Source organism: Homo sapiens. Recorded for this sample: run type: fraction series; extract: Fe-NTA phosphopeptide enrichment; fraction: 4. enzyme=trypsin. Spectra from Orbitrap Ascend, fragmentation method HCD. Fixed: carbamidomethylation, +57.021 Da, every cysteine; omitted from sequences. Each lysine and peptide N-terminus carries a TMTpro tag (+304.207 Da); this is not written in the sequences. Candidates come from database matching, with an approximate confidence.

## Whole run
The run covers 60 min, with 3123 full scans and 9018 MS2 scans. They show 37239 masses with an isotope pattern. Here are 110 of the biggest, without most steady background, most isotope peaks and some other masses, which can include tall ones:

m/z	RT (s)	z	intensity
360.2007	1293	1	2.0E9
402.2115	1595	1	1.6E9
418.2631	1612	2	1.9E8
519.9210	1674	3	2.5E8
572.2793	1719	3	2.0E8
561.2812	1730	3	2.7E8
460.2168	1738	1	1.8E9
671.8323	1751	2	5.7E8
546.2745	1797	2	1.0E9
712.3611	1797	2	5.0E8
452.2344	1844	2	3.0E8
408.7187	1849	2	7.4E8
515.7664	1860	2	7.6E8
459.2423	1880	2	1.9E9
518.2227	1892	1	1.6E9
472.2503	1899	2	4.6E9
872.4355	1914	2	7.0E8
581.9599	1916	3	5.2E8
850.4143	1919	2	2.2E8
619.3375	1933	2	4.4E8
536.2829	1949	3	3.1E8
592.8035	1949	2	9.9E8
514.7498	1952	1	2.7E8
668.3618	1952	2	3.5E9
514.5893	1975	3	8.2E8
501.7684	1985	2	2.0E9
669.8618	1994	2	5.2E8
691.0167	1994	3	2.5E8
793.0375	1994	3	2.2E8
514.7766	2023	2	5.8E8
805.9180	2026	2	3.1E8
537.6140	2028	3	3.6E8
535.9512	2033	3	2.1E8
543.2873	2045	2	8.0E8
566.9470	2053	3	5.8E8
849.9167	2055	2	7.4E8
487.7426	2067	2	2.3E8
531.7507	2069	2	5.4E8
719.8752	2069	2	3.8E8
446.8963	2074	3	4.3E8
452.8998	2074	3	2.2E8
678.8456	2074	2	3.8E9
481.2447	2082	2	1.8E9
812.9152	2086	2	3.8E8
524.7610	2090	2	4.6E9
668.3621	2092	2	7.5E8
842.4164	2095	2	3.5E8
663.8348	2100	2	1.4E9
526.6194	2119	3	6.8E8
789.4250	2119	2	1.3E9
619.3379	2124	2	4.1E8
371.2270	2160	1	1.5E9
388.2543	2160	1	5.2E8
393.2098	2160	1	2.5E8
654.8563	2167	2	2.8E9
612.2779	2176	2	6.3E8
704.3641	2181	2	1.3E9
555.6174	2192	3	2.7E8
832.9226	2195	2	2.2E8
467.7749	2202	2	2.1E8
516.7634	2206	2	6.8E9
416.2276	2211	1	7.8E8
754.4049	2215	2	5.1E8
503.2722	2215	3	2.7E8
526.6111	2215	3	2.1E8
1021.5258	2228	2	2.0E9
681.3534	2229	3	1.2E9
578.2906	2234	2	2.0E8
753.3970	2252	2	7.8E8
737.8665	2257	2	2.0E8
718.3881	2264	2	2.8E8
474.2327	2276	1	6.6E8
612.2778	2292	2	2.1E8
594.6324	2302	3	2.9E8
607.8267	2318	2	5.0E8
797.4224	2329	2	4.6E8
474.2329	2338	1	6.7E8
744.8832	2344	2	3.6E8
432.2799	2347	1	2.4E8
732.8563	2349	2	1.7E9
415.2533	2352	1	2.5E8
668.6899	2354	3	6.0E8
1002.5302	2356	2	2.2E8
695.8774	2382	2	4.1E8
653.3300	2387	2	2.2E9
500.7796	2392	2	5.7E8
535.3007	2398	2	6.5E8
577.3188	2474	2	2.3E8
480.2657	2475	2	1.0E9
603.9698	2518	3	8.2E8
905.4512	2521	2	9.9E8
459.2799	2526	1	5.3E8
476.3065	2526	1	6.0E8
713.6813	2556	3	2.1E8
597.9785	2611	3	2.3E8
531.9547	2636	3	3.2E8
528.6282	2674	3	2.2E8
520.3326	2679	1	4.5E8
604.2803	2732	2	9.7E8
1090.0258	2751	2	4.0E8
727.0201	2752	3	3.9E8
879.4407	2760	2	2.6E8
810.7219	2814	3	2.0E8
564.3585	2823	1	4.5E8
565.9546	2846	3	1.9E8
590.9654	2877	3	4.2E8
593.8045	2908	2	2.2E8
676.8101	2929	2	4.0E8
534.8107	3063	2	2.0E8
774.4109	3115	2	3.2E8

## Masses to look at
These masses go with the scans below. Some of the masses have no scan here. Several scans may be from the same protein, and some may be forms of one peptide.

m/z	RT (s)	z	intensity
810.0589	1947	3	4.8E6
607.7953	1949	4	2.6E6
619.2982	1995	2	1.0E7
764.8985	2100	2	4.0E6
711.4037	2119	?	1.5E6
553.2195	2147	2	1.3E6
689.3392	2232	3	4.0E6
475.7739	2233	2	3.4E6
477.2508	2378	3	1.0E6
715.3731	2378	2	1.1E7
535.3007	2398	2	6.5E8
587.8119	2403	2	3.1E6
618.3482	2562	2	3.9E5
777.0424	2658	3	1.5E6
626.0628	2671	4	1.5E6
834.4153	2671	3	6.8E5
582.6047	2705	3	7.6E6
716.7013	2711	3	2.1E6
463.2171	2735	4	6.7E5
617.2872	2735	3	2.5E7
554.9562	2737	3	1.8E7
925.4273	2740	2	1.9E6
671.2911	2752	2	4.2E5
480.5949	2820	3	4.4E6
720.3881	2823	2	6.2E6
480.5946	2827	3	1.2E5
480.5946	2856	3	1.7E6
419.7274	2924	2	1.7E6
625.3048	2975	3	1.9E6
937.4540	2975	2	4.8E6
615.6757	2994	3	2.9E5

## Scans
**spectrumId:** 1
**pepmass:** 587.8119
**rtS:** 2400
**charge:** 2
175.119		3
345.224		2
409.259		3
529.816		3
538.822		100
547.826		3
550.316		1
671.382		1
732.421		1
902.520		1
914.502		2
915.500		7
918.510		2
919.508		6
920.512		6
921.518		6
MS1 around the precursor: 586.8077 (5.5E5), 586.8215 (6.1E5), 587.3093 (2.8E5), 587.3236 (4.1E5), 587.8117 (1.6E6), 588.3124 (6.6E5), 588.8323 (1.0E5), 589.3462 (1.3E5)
ID: TGSIS[Phospho]LGR
ID confidence: 0.95
Source protein: StAR-related lipid transfer protein 13 (STARD13, Q9Y3M8)
Peak identities:
  538.822 parent-98^2
  175.119 y1
  345.224 y3
  732.421 b5-98
  671.382 y7-98
  550.316 b3
  902.520 b7-98

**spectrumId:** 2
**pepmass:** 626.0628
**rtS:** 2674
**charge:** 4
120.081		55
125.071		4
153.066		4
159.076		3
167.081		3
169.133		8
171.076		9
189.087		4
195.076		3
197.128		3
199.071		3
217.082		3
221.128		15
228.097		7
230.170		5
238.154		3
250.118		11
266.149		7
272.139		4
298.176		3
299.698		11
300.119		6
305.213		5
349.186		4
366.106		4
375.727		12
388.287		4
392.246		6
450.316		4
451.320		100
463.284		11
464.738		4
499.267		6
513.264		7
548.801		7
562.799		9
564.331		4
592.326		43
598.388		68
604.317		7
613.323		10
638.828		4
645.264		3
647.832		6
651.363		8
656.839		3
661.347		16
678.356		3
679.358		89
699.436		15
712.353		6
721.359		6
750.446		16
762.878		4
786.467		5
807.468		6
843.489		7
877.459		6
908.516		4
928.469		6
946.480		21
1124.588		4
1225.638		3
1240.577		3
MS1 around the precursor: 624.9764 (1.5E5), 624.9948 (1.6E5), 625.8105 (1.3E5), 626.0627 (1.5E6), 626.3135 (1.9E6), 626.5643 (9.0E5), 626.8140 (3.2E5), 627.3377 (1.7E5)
ID: SAESPTS[Phospho]PVTSETGSTFK
ID confidence: 0.85
Could also be: SAESPTSPVTS[Phospho]ETGSTFK 0.05
Source protein: A-kinase anchor protein 12 (AKAP12, Q02952)
Peak identities, taking the likeliest candidate:
  451.320 y1
  679.358 b4
  598.388 y2
  120.081 imm(F)
  592.326 b3
  946.480 b7-98
  661.347 b4-18
  699.436 y3
  463.284 b2
  299.698 y2^2
  171.076 int TS-18
  169.133 int PV-28
  651.363 a4
  843.489 y5
  392.246 b1
  877.459 b6
  786.467 y4
  305.213 whole tag
  189.087 int TS
  564.331 a3
  366.106 int PTS[Phospho]
  217.082 int ES
  159.076 int TG
  1240.577 b9
  199.071 int ES-18
  298.176 int PVT
  197.128 int PV

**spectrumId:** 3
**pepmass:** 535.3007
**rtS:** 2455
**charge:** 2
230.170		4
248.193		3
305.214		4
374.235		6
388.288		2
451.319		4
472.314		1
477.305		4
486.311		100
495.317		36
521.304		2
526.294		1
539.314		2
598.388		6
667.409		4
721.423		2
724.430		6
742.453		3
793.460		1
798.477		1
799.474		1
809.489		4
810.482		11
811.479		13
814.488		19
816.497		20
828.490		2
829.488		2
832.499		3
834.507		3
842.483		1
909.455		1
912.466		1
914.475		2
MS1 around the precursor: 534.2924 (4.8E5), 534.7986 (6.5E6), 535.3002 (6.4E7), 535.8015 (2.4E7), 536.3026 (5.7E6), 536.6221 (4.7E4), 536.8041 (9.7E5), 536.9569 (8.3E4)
ID: no confident match

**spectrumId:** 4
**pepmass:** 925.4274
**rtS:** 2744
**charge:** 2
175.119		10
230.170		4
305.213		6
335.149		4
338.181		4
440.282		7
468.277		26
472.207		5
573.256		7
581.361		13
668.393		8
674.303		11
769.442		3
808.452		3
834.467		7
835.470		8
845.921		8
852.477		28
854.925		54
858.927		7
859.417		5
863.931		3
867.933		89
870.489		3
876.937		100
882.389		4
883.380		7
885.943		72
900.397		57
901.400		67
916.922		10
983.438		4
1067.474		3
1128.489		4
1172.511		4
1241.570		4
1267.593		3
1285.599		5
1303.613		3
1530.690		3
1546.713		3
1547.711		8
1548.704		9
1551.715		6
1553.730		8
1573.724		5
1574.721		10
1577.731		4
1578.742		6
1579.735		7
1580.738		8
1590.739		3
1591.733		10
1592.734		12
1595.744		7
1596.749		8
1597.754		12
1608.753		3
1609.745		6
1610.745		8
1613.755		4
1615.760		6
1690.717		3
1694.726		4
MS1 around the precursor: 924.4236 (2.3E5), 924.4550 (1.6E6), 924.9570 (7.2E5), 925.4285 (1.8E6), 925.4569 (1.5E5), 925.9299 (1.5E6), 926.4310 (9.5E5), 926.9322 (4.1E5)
ID: YLSTT[Phospho]PETTHCR
ID confidence: 0.99
Source protein: Zinc finger and BTB domain-containing protein 20 (ZBTB20, Q9HC78)
Peak identities:
  900.397 y7
  852.477 b5-98
  468.277 b1
  581.361 b2
  674.303 y5
  175.119 y1
  668.393 b3
  440.282 a1
  573.256 y4
  305.213 whole tag
  472.207 y3
  882.389 y7-18
  983.438 y8-98
  335.149 y2
  769.442 b4

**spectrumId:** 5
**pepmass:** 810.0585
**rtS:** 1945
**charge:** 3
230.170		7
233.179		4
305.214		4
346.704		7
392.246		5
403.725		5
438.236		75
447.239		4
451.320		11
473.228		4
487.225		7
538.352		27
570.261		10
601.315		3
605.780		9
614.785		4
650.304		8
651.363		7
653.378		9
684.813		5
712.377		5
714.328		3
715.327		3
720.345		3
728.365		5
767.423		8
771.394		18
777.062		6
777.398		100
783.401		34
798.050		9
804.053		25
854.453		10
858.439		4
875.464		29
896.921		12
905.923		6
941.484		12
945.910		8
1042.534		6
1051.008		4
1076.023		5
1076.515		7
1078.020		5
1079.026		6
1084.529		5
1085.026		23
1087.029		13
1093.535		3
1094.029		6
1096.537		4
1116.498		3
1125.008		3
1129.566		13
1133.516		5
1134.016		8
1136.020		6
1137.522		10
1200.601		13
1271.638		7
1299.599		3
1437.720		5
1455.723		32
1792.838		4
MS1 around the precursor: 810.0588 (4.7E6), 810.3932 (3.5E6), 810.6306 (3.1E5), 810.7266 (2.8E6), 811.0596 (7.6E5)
ID: SSGRNS[Phospho]PSAASTSSNDSK
ID confidence: 0.99
Source protein: Arginine-glutamic acid dipeptide repeats protein (RERE, Q9P2R6)
Peak identities:
  777.398 parent-98^3
  438.236 b6-98^2
  1455.723 y12
  875.464 b6-98
  538.352 y2
  804.053 parent-18^3
  1129.566 y8
  1200.601 y9
  941.484 y6
  896.921 b16-98^2
  451.320 y1
  854.453 y5
  570.261 b8-18^2
  605.780 b9-18^2
  653.378 y3
  945.910 b16^2
  767.423 y4
  650.304 b10^2
  487.225 b6^2
  1271.638 y10
  346.704 b4^2
  1042.534 y7
  684.813 b11-18^2
  728.365 y12^2
  403.725 b5^2
  1437.720 y12-18
  392.246 b1
  614.785 b9^2
  1792.838 b16-98
  305.214 whole tag
  601.315 b10-98^2
  1299.599 b10

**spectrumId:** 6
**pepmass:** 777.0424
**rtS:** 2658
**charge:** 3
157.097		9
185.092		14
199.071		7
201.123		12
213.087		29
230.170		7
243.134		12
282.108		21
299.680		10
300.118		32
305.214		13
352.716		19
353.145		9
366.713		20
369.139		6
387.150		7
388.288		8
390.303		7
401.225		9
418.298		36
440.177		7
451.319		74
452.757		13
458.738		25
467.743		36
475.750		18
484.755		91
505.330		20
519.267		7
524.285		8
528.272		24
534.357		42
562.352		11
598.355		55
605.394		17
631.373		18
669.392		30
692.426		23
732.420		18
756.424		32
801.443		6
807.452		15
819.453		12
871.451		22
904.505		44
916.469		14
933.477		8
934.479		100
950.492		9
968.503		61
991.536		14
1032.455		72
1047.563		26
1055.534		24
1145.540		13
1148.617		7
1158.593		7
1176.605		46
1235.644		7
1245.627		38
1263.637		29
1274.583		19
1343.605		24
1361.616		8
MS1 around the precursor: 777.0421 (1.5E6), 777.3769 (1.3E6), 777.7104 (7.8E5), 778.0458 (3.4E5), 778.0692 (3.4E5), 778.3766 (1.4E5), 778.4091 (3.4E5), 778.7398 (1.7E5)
ID: LSGS[Phospho]TSDLESPDSAM[Oxidation]K
ID confidence: 0.80
Could also be: LSGST[Phospho]SDLESPDSAM[Oxidation]K 0.15
Source protein: TOG array regulator of axonemal microtubules protein 1 (TOGARAM1, Q9Y4F4)
Peak identities, taking the likeliest candidate:
  934.479 b7-98
  484.755 y6^2
  451.319 y1
  1032.455 b7
  968.503 y6
  598.355 y2
  1176.605 b9-98
  904.505 y6-64
  534.357 a3
  418.298 b1
  756.424 y4
  300.118 int SPD
  669.392 y3
  1263.637 b10-98
  213.087 int PD
  1047.563 b8-98
  528.272 y7^2
  1055.534 y7
  1343.605 b10-18
  692.426 y4-64
  871.451 y5
  282.108 int SPD-18
  505.330 b2
  1274.583 b9
  475.750 y6-18^2
  631.373 b4-98
  732.420 b5-98
  605.394 y3-64
  807.452 y5-64
  991.536 y7-64
  185.092 int SP
  305.214 whole tag
  1145.540 b8
  452.757 y6-64^2
  243.134 int LE
  819.453 b6-98
  562.352 b3
  299.680 y2^2
  157.097 int SP-28
  950.492 y6-18
  1361.616 b10
  519.267 y7-18^2
  387.150 int SPDS
  390.303 a1

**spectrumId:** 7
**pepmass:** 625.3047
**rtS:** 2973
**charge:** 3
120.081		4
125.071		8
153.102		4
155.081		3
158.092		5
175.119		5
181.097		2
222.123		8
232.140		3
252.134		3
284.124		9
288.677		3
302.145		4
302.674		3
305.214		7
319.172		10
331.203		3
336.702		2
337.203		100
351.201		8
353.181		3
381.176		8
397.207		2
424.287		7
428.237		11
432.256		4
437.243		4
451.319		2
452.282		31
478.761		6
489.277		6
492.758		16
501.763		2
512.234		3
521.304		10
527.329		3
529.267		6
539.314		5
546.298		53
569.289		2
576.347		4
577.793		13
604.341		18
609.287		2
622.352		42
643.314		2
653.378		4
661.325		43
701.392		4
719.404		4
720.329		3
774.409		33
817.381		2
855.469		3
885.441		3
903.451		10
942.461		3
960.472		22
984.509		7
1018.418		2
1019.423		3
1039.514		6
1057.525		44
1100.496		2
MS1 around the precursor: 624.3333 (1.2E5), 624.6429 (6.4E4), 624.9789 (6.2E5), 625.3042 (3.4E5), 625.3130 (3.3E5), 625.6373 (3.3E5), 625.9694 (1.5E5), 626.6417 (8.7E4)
ID: FST[Phospho]PPGELDGGISGR
ID confidence: 0.95
Source protein: BCL11 transcription factor A (BCL11A, Q9H165)
Peak identities:
  546.298 y6
  1057.525 y11
  661.325 y7
  622.352 b3-98
  774.409 y8
  452.282 b1
  960.472 y10
  577.793 y12^2
  319.172 y3
  903.451 y9
  521.304 b2-18
  284.124 int PGE
  381.176 int PPGE
  424.287 a1
  305.214 whole tag
  489.277 y5
  529.267 y11^2
  1039.514 y11-18
  175.119 y1
  158.092 y1-17
  539.314 b2
  302.145 y3-17
  120.081 imm(F)
  432.256 y4
  719.404 b4-98
  942.461 y10-18
  885.441 y9-18
  512.234 int PGELD
  155.081 int PG
  232.140 y2
  252.134 int PPG
  720.329 b3
  643.314 y7-18
  1100.496 b7
  817.381 b4
  609.287 int PPGELD
  397.207 int PGEL

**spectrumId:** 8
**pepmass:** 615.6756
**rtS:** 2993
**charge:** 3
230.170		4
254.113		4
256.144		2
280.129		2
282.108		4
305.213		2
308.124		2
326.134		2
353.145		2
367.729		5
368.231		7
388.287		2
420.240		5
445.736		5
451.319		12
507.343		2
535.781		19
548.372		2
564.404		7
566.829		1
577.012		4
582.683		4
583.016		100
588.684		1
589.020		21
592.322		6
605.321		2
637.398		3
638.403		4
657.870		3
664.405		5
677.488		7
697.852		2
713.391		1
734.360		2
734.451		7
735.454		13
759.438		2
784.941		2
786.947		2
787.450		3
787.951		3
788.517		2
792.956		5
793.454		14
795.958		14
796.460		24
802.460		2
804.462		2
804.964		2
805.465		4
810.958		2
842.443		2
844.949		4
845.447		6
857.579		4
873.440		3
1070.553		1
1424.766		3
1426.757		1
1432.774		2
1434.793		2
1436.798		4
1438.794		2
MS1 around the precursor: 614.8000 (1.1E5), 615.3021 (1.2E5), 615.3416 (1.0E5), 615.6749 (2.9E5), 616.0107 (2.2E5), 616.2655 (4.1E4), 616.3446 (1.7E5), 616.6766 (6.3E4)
ID: DGQERPT[Phospho]ILK
ID confidence: 0.99
Source protein: Organic cation/carnitine transporter 2 (SLC22A5, O76082)
Peak identities:
  583.016 parent-98^3
  535.781 b7-98^2
  451.319 y1
  564.404 y2
  677.488 y3
  592.322 b8-98^2
  664.405 y9-98^2
  420.240 b1
  445.736 b5^2
  857.579 y5-98
  873.440 b5-17
  305.213 whole tag
  734.360 b4
  697.852 b9^2
  605.321 b3
  507.343 y6-98^2
  1070.553 b7-98
  713.391 y9^2

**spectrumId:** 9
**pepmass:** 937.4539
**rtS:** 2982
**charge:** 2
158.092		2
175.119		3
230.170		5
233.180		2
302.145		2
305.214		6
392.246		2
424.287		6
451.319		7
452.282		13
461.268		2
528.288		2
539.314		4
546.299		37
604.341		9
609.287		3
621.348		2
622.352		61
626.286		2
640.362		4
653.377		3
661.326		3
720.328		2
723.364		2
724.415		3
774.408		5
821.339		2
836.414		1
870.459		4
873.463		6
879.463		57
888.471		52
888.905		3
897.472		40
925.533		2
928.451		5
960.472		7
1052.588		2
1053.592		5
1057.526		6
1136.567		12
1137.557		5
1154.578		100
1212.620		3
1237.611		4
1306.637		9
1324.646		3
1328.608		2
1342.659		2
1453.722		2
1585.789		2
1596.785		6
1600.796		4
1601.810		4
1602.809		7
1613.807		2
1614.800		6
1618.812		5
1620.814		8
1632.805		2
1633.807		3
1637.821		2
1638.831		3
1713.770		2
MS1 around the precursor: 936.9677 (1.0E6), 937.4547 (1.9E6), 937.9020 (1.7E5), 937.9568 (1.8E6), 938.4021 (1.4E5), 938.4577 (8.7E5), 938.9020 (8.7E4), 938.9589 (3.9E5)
The same neutral mass as scan 7, in a different charge state and at about the same time. Shared peaks include scan 7's b2, b3, y1, y6, y7, y8, y10 and y11.
ID: FST[Phospho]PPGELDGGISGR
ID confidence: 0.99
Source protein: BCL11 transcription factor A (BCL11A, Q9H165)
Peak identities:
  1154.578 y12
  622.352 b3-98
  888.471 parent-98^2
  546.299 y6
  452.282 b1
  1136.567 y12-18
  960.472 y10
  1602.809 b14-98 isotope
  305.214 whole tag
  424.287 a1
  1057.526 y11
  1137.557 y12-17
  928.451 parent-18^2
  774.408 y8
  1601.810 b14-98
  539.314 b2
  1237.611 y13-98
  1324.646 y14-98
  175.119 y1
  661.326 y7
  609.287 int PPGELD
  158.092 y1-17
  1328.608 b9
  720.328 b3
  528.288 y6-18
  302.145 y3-17

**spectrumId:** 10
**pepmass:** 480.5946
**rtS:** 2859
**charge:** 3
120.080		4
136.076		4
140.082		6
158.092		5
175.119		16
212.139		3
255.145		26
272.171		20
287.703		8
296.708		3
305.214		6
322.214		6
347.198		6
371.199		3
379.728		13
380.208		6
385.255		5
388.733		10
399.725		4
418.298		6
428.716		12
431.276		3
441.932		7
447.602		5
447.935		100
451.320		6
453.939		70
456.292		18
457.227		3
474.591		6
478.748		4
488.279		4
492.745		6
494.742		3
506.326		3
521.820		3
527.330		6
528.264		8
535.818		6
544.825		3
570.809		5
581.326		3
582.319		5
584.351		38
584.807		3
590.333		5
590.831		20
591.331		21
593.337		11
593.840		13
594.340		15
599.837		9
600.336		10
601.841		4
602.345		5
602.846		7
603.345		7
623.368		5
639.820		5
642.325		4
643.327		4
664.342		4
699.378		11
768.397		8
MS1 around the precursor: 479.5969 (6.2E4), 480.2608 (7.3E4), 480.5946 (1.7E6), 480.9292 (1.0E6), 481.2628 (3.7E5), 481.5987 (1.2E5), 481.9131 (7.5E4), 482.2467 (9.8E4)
ID: LRS[Phospho]DGAAIPR
ID confidence: 0.99
Source protein: SLIT-ROBO Rho GTPase-activating protein 3 (SRGAP3, O43295)
Peak identities:
  447.935 parent-98^3
  584.351 y6
  255.145 y2-17
  272.171 y2
  456.292 y4
  175.119 y1
  379.728 b4-98^2
  428.716 b4^2
  699.378 y7
  768.397 y8-98
  287.703 b2^2
  528.264 b7^2
  322.214 b3-98^2
  527.330 y5
  305.214 whole tag
  492.745 b6^2
  418.298 b1
  474.591 parent-18^3
  535.818 b8-98^2
  385.255 y3
  158.092 y1-17
  457.227 b5^2
  584.807 b8^2
  371.199 b3^2

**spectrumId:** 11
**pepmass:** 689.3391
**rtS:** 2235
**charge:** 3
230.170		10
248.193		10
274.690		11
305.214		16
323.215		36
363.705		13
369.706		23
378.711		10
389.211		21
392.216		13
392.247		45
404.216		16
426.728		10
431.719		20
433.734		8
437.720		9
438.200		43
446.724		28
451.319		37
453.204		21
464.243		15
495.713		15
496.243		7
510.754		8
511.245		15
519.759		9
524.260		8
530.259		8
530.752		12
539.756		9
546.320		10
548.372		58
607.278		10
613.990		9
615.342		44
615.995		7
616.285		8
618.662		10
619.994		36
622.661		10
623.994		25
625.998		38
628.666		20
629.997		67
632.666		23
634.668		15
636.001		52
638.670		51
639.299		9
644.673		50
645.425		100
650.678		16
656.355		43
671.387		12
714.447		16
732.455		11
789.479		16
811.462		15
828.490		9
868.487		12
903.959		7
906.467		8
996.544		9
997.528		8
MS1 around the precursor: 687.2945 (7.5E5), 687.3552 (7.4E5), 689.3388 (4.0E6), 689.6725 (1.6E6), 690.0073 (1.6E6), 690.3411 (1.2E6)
ID: none found

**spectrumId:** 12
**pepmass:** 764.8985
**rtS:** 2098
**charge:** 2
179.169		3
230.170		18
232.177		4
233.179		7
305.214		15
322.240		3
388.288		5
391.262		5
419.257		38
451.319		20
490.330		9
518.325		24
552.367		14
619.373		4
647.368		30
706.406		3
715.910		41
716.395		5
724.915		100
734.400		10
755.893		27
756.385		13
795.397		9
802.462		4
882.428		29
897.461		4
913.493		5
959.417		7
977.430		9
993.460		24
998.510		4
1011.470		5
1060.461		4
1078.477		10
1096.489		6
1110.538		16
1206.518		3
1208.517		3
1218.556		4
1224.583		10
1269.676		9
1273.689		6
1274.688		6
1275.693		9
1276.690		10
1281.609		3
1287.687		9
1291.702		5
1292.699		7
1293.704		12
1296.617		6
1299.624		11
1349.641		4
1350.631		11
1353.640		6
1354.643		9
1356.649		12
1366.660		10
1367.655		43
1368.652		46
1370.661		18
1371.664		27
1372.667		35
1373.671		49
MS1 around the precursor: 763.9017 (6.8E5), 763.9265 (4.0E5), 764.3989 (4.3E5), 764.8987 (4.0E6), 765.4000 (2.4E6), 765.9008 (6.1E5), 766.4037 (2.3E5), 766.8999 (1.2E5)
ID: NVESY[Phospho]TK
ID confidence: 0.99
Source protein: Dolichyl-diphosphooligosaccharide--protein glycosyltransferase subunit 1 (RPN1, P04843)
Peak identities:
  715.910 parent-98^2
  419.257 b1
  647.368 b3
  882.428 y4
  755.893 parent-18^2
  518.325 b2
  993.460 y5-18
  451.319 y1
  1110.538 y6
  305.214 whole tag
  552.367 y2
  756.385 parent-17^2
  1078.477 b6
  734.400 b4
  490.330 a2
  795.397 y3
  977.430 b5
  959.417 b5-18
  716.395 b4-18
  1011.470 y5
  391.262 a1
  619.373 a3
  1060.461 b6-18
  706.406 a4

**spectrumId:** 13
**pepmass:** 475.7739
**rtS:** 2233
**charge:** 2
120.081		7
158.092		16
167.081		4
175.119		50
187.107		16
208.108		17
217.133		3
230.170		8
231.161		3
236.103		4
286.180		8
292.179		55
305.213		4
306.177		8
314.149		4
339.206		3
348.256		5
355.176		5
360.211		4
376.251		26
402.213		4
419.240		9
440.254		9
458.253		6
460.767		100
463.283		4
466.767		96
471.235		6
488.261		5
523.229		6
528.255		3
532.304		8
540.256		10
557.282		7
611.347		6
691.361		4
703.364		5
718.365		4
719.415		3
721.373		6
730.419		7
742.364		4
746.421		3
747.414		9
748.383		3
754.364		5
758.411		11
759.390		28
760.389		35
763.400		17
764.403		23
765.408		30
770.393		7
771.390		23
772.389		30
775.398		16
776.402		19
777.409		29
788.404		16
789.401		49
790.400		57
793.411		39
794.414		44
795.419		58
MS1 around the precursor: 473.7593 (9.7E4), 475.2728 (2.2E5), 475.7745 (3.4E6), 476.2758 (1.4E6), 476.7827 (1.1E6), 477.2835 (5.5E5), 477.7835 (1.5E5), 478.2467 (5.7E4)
ID: unknown

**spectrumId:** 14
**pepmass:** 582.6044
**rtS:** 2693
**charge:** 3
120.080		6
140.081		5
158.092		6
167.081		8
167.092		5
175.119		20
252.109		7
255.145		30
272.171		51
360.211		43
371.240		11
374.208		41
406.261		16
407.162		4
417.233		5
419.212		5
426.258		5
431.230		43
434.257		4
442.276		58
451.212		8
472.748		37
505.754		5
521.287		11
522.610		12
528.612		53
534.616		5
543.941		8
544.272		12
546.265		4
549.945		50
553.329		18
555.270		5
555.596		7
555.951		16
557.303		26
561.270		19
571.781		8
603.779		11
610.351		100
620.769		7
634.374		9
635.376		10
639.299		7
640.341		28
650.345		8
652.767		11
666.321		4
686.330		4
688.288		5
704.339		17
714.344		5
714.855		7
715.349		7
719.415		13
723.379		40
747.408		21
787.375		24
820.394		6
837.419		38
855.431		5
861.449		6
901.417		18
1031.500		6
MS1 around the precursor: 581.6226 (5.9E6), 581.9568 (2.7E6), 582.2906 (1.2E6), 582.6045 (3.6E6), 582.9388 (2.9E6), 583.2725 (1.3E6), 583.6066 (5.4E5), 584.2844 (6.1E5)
ID: TFGHNT[Phospho]M[Oxidation]DAVPR
ID confidence: 0.99
Source protein: Solute carrier family 12 member 2 (SLC12A2, P55011)
Peak identities:
  610.351 b3
  442.276 y4
  272.171 y2
  549.945 parent-98^3
  431.230 b5^2
  374.208 b4^2
  472.748 b6-98^2
  255.145 y2-17
  640.341 y6-64
  557.303 y5
  787.375 y7-98
  747.408 b4
  175.119 y1
  561.270 parent-64^3
  553.329 b2
  901.417 y8-98
  704.339 y6
  406.261 b1
  719.415 a4
  652.767 b8^2
  603.779 b8-98^2
  371.240 y3
  451.212 y8-98^2
  252.109 int HN
  639.299 b9-98^2
  120.080 imm(F)
  158.092 y1-17
  861.449 b5
  688.288 b9^2
  546.265 b7-98^2
  686.330 y6-18

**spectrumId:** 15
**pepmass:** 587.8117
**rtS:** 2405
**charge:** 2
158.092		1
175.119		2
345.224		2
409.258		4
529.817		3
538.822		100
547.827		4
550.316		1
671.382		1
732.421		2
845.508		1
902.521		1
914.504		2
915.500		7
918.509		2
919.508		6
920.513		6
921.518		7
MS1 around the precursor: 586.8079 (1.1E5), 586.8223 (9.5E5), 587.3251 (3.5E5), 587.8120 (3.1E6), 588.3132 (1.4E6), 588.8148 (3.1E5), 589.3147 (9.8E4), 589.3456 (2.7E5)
The same precursor as scan 1 and at about the same time. The peaks in common include scan 1's b3, y1 and y3.
ID: TGSIS[Phospho]LGR
ID confidence: 0.98
Source protein: StAR-related lipid transfer protein 13 (STARD13, Q9Y3M8)
Peak identities:
  538.822 parent-98^2
  175.119 y1
  345.224 y3
  732.421 b5-98
  902.521 b7-98
  158.092 y1-17
  550.316 b3
  671.382 y7-98
  845.508 b6-98

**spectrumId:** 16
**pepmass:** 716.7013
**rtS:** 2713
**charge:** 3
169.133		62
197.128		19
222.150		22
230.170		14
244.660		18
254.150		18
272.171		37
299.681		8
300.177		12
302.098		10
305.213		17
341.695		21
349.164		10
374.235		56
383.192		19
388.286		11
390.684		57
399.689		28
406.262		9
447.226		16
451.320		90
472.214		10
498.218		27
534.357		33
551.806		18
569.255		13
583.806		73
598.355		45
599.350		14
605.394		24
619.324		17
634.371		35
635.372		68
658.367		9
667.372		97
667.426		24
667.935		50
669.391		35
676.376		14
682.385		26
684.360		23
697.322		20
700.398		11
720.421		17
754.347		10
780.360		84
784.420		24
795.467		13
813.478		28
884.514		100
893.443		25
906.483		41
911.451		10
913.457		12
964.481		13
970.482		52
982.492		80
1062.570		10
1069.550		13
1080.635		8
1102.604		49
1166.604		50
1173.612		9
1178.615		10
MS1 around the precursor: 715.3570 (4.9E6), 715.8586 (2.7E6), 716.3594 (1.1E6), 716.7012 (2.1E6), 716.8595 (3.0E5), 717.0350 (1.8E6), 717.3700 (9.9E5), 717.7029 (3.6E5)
ID: S[Phospho]PQTLAPVGEDAM[Oxidation]K
ID confidence: 0.99
Source protein: Symplekin (SYMPK, Q92797)
Peak identities:
  884.514 b6-98
  451.320 y1
  780.360 b4-18
  982.492 b6
  583.806 y8^2
  169.133 int PV-28
  970.482 y6
  1166.604 y8
  1102.604 y8-64
  598.355 y2
  906.483 y6-64
  669.391 y3
  534.357 y2-64
  813.478 b5-98
  498.218 int PVGED
  893.443 b5-18
  605.394 y3-64
  784.420 y4
  697.322 b3
  197.128 int PV
  383.192 int PVGE
  551.806 y8-64^2
  254.150 int PVG
  305.213 whole tag
  619.324 y9^2
  720.421 y4-64
  599.350 b3-98
  964.481 b6-18
  569.255 int PVGEDA
  1069.550 y7
  913.457 y5
  700.398 b4-98
  1178.615 b8
  911.451 b5
  302.098 int GED
  472.214 b1
  299.681 y2^2
  1080.635 b8-98

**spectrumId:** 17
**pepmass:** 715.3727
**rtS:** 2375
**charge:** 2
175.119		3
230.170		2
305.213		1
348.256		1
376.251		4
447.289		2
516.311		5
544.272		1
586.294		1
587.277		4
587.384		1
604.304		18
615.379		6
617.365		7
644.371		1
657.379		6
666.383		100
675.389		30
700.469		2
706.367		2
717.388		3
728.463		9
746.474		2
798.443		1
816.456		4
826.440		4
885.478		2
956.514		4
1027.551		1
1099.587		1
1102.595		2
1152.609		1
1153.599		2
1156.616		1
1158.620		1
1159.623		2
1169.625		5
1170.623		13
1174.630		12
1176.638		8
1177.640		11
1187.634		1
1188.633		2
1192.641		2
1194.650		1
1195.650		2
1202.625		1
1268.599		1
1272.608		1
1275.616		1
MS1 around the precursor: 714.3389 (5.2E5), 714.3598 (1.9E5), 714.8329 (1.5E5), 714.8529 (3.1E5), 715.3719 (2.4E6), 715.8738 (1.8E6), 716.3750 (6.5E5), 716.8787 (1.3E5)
ID: AAS[Phospho]VIPGSTSR
ID confidence: 0.99
Source protein: Calcium/calmodulin-dependent protein kinase kinase 1 (CAMKK1, Q8N5S9)
Peak identities:
  666.383 parent-98^2
  604.304 y6
  728.463 b5-98
  615.379 b4-98
  516.311 b3-98
  956.514 y10-98
  826.440 b5
  376.251 b1
  816.456 y8
  587.277 y6-17
  717.388 y7
  175.119 y1
  885.478 y9-98
  447.289 b2
  706.367 parent-18^2
  348.256 a1
  798.443 y8-18
  586.294 a3
  305.213 whole tag

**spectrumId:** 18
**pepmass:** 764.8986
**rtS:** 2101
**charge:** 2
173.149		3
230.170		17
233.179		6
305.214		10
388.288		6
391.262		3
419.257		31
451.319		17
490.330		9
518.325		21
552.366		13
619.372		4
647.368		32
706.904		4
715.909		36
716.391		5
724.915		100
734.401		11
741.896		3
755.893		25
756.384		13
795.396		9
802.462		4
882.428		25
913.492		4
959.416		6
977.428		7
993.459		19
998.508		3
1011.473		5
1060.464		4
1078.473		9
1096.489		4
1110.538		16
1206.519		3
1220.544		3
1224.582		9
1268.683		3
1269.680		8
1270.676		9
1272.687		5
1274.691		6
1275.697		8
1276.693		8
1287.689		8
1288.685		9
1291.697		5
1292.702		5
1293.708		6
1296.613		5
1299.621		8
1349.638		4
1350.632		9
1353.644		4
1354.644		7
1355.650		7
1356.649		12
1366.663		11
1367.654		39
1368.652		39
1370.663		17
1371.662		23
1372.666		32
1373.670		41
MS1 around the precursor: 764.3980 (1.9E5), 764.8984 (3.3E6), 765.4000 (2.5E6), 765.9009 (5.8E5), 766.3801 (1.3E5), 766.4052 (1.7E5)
Same precursor as scan 12 and at about the same time. Shared peaks include scan 12's b5, b6, y1, y2, y3, y4, y5 and y6.
ID: NVESY[Phospho]TK
ID confidence: 0.99
Source protein: Dolichyl-diphosphooligosaccharide--protein glycosyltransferase subunit 1 (RPN1, P04843)
Peak identities:
  715.909 parent-98^2
  647.368 b3
  419.257 b1
  882.428 y4
  755.893 parent-18^2
  518.325 b2
  993.459 y5-18
  451.319 y1
  1110.538 y6
  756.384 parent-17^2
  552.366 y2
  734.401 b4
  305.214 whole tag
  795.396 y3
  1078.473 b6
  490.330 a2
  977.428 b5
  959.416 b5-18
  716.391 b4-18
  1011.473 y5
  1060.464 b6-18
  619.372 a3
  391.262 a1

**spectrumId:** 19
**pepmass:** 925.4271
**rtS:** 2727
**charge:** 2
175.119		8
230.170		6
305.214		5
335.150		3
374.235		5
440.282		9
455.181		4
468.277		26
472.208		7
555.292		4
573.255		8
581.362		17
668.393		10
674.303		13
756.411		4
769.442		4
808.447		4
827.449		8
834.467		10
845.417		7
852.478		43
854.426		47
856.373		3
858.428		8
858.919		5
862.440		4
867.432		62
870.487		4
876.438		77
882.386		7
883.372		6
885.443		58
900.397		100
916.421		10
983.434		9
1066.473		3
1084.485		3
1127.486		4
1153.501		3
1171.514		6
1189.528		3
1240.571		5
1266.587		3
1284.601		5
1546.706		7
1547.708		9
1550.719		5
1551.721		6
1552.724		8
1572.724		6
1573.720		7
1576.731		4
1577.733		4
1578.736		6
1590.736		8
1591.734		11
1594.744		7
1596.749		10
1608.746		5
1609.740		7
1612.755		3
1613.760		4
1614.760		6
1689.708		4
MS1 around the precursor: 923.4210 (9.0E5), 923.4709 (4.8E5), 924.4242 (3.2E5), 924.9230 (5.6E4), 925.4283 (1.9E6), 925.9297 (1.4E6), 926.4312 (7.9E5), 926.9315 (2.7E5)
Same precursor as scan 4 and at about the same time. The peaks in common include scan 4's b3, b4, y1, y2, y3, y4, y5 and y7.
ID: YLSTT[Phospho]PETTHCR
ID confidence: 0.99
Source protein: Zinc finger and BTB domain-containing protein 20 (ZBTB20, Q9HC78)
Peak identities:
  900.397 y7
  876.438 parent-98^2
  852.478 b5-98
  468.277 b1
  581.362 b2
  674.303 y5
  916.421 parent-18^2
  668.393 b3
  983.434 y8-98
  440.282 a1
  573.255 y4
  175.119 y1
  472.208 y3
  882.386 y7-18
  1171.514 y10-98
  883.372 y7-17
  305.214 whole tag
  1284.601 y11-98
  769.442 b4
  455.181 y3-17
  335.150 y2
  1084.485 y9-98

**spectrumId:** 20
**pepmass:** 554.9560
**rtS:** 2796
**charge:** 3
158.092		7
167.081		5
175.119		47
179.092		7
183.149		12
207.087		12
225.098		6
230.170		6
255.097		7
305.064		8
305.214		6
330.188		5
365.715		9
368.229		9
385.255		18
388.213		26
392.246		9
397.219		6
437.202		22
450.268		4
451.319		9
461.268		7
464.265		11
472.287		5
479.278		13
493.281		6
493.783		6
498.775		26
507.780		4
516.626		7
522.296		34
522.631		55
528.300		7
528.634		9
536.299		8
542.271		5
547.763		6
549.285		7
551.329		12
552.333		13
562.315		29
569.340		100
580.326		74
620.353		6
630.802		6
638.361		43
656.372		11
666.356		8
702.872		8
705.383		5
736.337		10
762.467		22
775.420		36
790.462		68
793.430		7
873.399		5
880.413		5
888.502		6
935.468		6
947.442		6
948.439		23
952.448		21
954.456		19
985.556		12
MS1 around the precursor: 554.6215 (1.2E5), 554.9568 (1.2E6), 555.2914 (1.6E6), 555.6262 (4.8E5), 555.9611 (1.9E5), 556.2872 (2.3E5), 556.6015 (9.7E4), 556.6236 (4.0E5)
ID: SSTPLHS[Phospho]PSPIR
ID confidence: 0.99
Source protein: BAG family molecular chaperone regulator 3 (BAG3, O95817)
Peak identities:
  569.340 y5
  580.326 b3
  790.462 b5
  522.631 parent-98^3 isotope
  175.119 y1
  638.361 y6-98
  775.420 y7-98
  522.296 parent-98^3
  562.315 b3-18
  498.775 b7-98^2
  388.213 y7-98^2
  437.202 y7^2
  762.467 a5
  385.255 y3
  479.278 b2
  552.333 a3
  985.556 y9-98
  551.329 y5-18
  464.265 b6^2
  736.337 y6
  368.229 y3-17
  392.246 b1
  305.064 int HS[Phospho]
  549.285 parent-17^3
  461.268 b2-18
  158.092 y1-17
  888.502 y8-98
  493.783 y9-98^2 isotope
  305.214 whole tag
  493.281 y9-98^2
  630.802 b9-18^2
  547.763 b7^2
  472.287 y4
  873.399 y7
  542.271 y9^2

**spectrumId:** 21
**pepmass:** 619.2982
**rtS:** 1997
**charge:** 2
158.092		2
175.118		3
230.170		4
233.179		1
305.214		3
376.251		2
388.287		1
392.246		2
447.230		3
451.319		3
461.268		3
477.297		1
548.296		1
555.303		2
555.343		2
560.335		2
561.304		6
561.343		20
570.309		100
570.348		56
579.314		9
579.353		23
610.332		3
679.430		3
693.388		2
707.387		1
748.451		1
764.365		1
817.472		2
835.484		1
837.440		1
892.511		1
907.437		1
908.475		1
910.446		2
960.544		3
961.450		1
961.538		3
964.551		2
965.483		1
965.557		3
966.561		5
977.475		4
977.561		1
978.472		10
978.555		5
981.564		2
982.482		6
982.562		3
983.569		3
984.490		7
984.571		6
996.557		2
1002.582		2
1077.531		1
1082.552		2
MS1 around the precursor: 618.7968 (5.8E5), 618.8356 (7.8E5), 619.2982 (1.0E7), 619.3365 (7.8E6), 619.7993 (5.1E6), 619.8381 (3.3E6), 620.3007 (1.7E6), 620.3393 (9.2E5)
ID: ATFS[Phospho]GSAGR
ID confidence: 0.95
Source protein: Insulin receptor substrate 2 (IRS2, Q9Y4H2)
Peak identities:
  570.309 parent-98^2
  447.230 y5
  175.118 y1
  305.214 whole tag
  693.388 b4-98
  376.251 b1
  158.092 y1-17
  764.365 y8-98
  837.440 b6-98
  965.483 b8-98
  908.475 b7-98
  477.297 b2

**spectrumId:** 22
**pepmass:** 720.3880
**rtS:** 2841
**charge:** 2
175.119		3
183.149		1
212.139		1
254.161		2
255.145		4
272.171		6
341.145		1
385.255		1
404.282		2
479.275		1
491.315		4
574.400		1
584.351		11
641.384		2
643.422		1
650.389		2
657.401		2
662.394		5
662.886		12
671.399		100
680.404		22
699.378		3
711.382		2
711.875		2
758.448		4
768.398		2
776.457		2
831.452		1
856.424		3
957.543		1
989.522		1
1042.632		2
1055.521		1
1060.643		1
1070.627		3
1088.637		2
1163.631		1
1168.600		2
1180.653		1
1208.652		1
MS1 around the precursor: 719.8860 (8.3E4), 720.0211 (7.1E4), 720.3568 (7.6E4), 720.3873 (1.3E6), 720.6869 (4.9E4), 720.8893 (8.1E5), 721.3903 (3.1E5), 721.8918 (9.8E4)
The same neutral mass as scan 10, in a different charge state and at about the same time. Shared peaks include that scan's y1, y2, y3, y6 and y7.
ID: LRS[Phospho]DGAAIPR
ID confidence: 0.99
Source protein: SLIT-ROBO Rho GTPase-activating protein 3 (SRGAP3, O43295)
Peak identities:
  671.399 parent-98^2
  584.351 y6
  272.171 y2
  758.448 b4-98
  255.145 y2-17
  175.119 y1
  1070.627 b8-98
  699.378 y7
  856.424 b4
  1168.600 b8
  711.875 parent-17^2
  768.398 y8-98
  711.382 parent-18^2
  254.161 y2-18
  643.422 b3-98
  574.400 b2
  957.543 b7-98
  385.255 y3
  1055.521 b7
  479.275 b7-98^2

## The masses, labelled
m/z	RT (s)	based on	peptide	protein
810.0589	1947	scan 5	SSGRNS[Phospho]PSAASTSSNDSK	RERE
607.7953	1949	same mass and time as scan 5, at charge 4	SSGRNS[Phospho]PSAASTSSNDSK	RERE
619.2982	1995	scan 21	ATFS[Phospho]GSAGR	IRS2
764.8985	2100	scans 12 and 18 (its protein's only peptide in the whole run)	NVESY[Phospho]TK	RPN1 (rests on one peptide)
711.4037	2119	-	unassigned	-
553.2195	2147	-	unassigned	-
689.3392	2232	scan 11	unassigned	-
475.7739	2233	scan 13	unassigned	-
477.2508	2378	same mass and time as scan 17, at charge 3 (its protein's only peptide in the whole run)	AAS[Phospho]VIPGSTSR	CAMKK1 (rests on one peptide)
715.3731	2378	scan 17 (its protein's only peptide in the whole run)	AAS[Phospho]VIPGSTSR	CAMKK1 (rests on one peptide)
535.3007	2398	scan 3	unassigned	-
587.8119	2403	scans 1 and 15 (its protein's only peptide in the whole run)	TGSIS[Phospho]LGR	STARD13 (rests on one peptide)
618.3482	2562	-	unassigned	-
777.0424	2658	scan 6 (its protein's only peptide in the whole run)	LSGS[Phospho]TSDLESPDSAM[Oxidation]K (site uncertain)	TOGARAM1 (rests on one peptide)
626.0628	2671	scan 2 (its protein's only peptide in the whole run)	SAESPTS[Phospho]PVTSETGSTFK (site uncertain)	AKAP12 (rests on one peptide)
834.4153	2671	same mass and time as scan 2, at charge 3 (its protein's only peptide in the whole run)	SAESPTS[Phospho]PVTSETGSTFK (site uncertain)	AKAP12 (rests on one peptide)
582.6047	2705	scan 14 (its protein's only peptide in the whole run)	TFGHNT[Phospho]M[Oxidation]DAVPR	SLC12A2 (rests on one peptide)
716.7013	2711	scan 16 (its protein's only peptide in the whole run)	S[Phospho]PQTLAPVGEDAM[Oxidation]K	SYMPK (rests on one peptide)
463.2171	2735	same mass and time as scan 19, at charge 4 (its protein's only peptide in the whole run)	YLSTT[Phospho]PETTHCR	ZBTB20 (rests on one peptide)
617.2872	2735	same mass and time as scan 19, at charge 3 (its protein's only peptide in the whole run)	YLSTT[Phospho]PETTHCR	ZBTB20 (rests on one peptide)
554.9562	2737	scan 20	SSTPLHS[Phospho]PSPIR	BAG3
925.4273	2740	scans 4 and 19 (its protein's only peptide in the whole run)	YLSTT[Phospho]PETTHCR	ZBTB20 (rests on one peptide)
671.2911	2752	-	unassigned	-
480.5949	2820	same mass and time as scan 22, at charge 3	LRS[Phospho]DGAAIPR	SRGAP3
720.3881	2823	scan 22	LRS[Phospho]DGAAIPR	SRGAP3
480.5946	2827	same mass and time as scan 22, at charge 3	LRS[Phospho]DGAAIPR	SRGAP3
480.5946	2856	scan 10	LRS[Phospho]DGAAIPR	SRGAP3
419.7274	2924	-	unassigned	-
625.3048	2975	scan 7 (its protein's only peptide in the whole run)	FST[Phospho]PPGELDGGISGR	BCL11A (rests on one peptide)
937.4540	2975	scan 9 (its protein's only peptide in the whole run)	FST[Phospho]PPGELDGGISGR	BCL11A (rests on one peptide)
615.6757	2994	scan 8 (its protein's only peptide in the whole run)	DGQERPT[Phospho]ILK	SLC22A5 (rests on one peptide)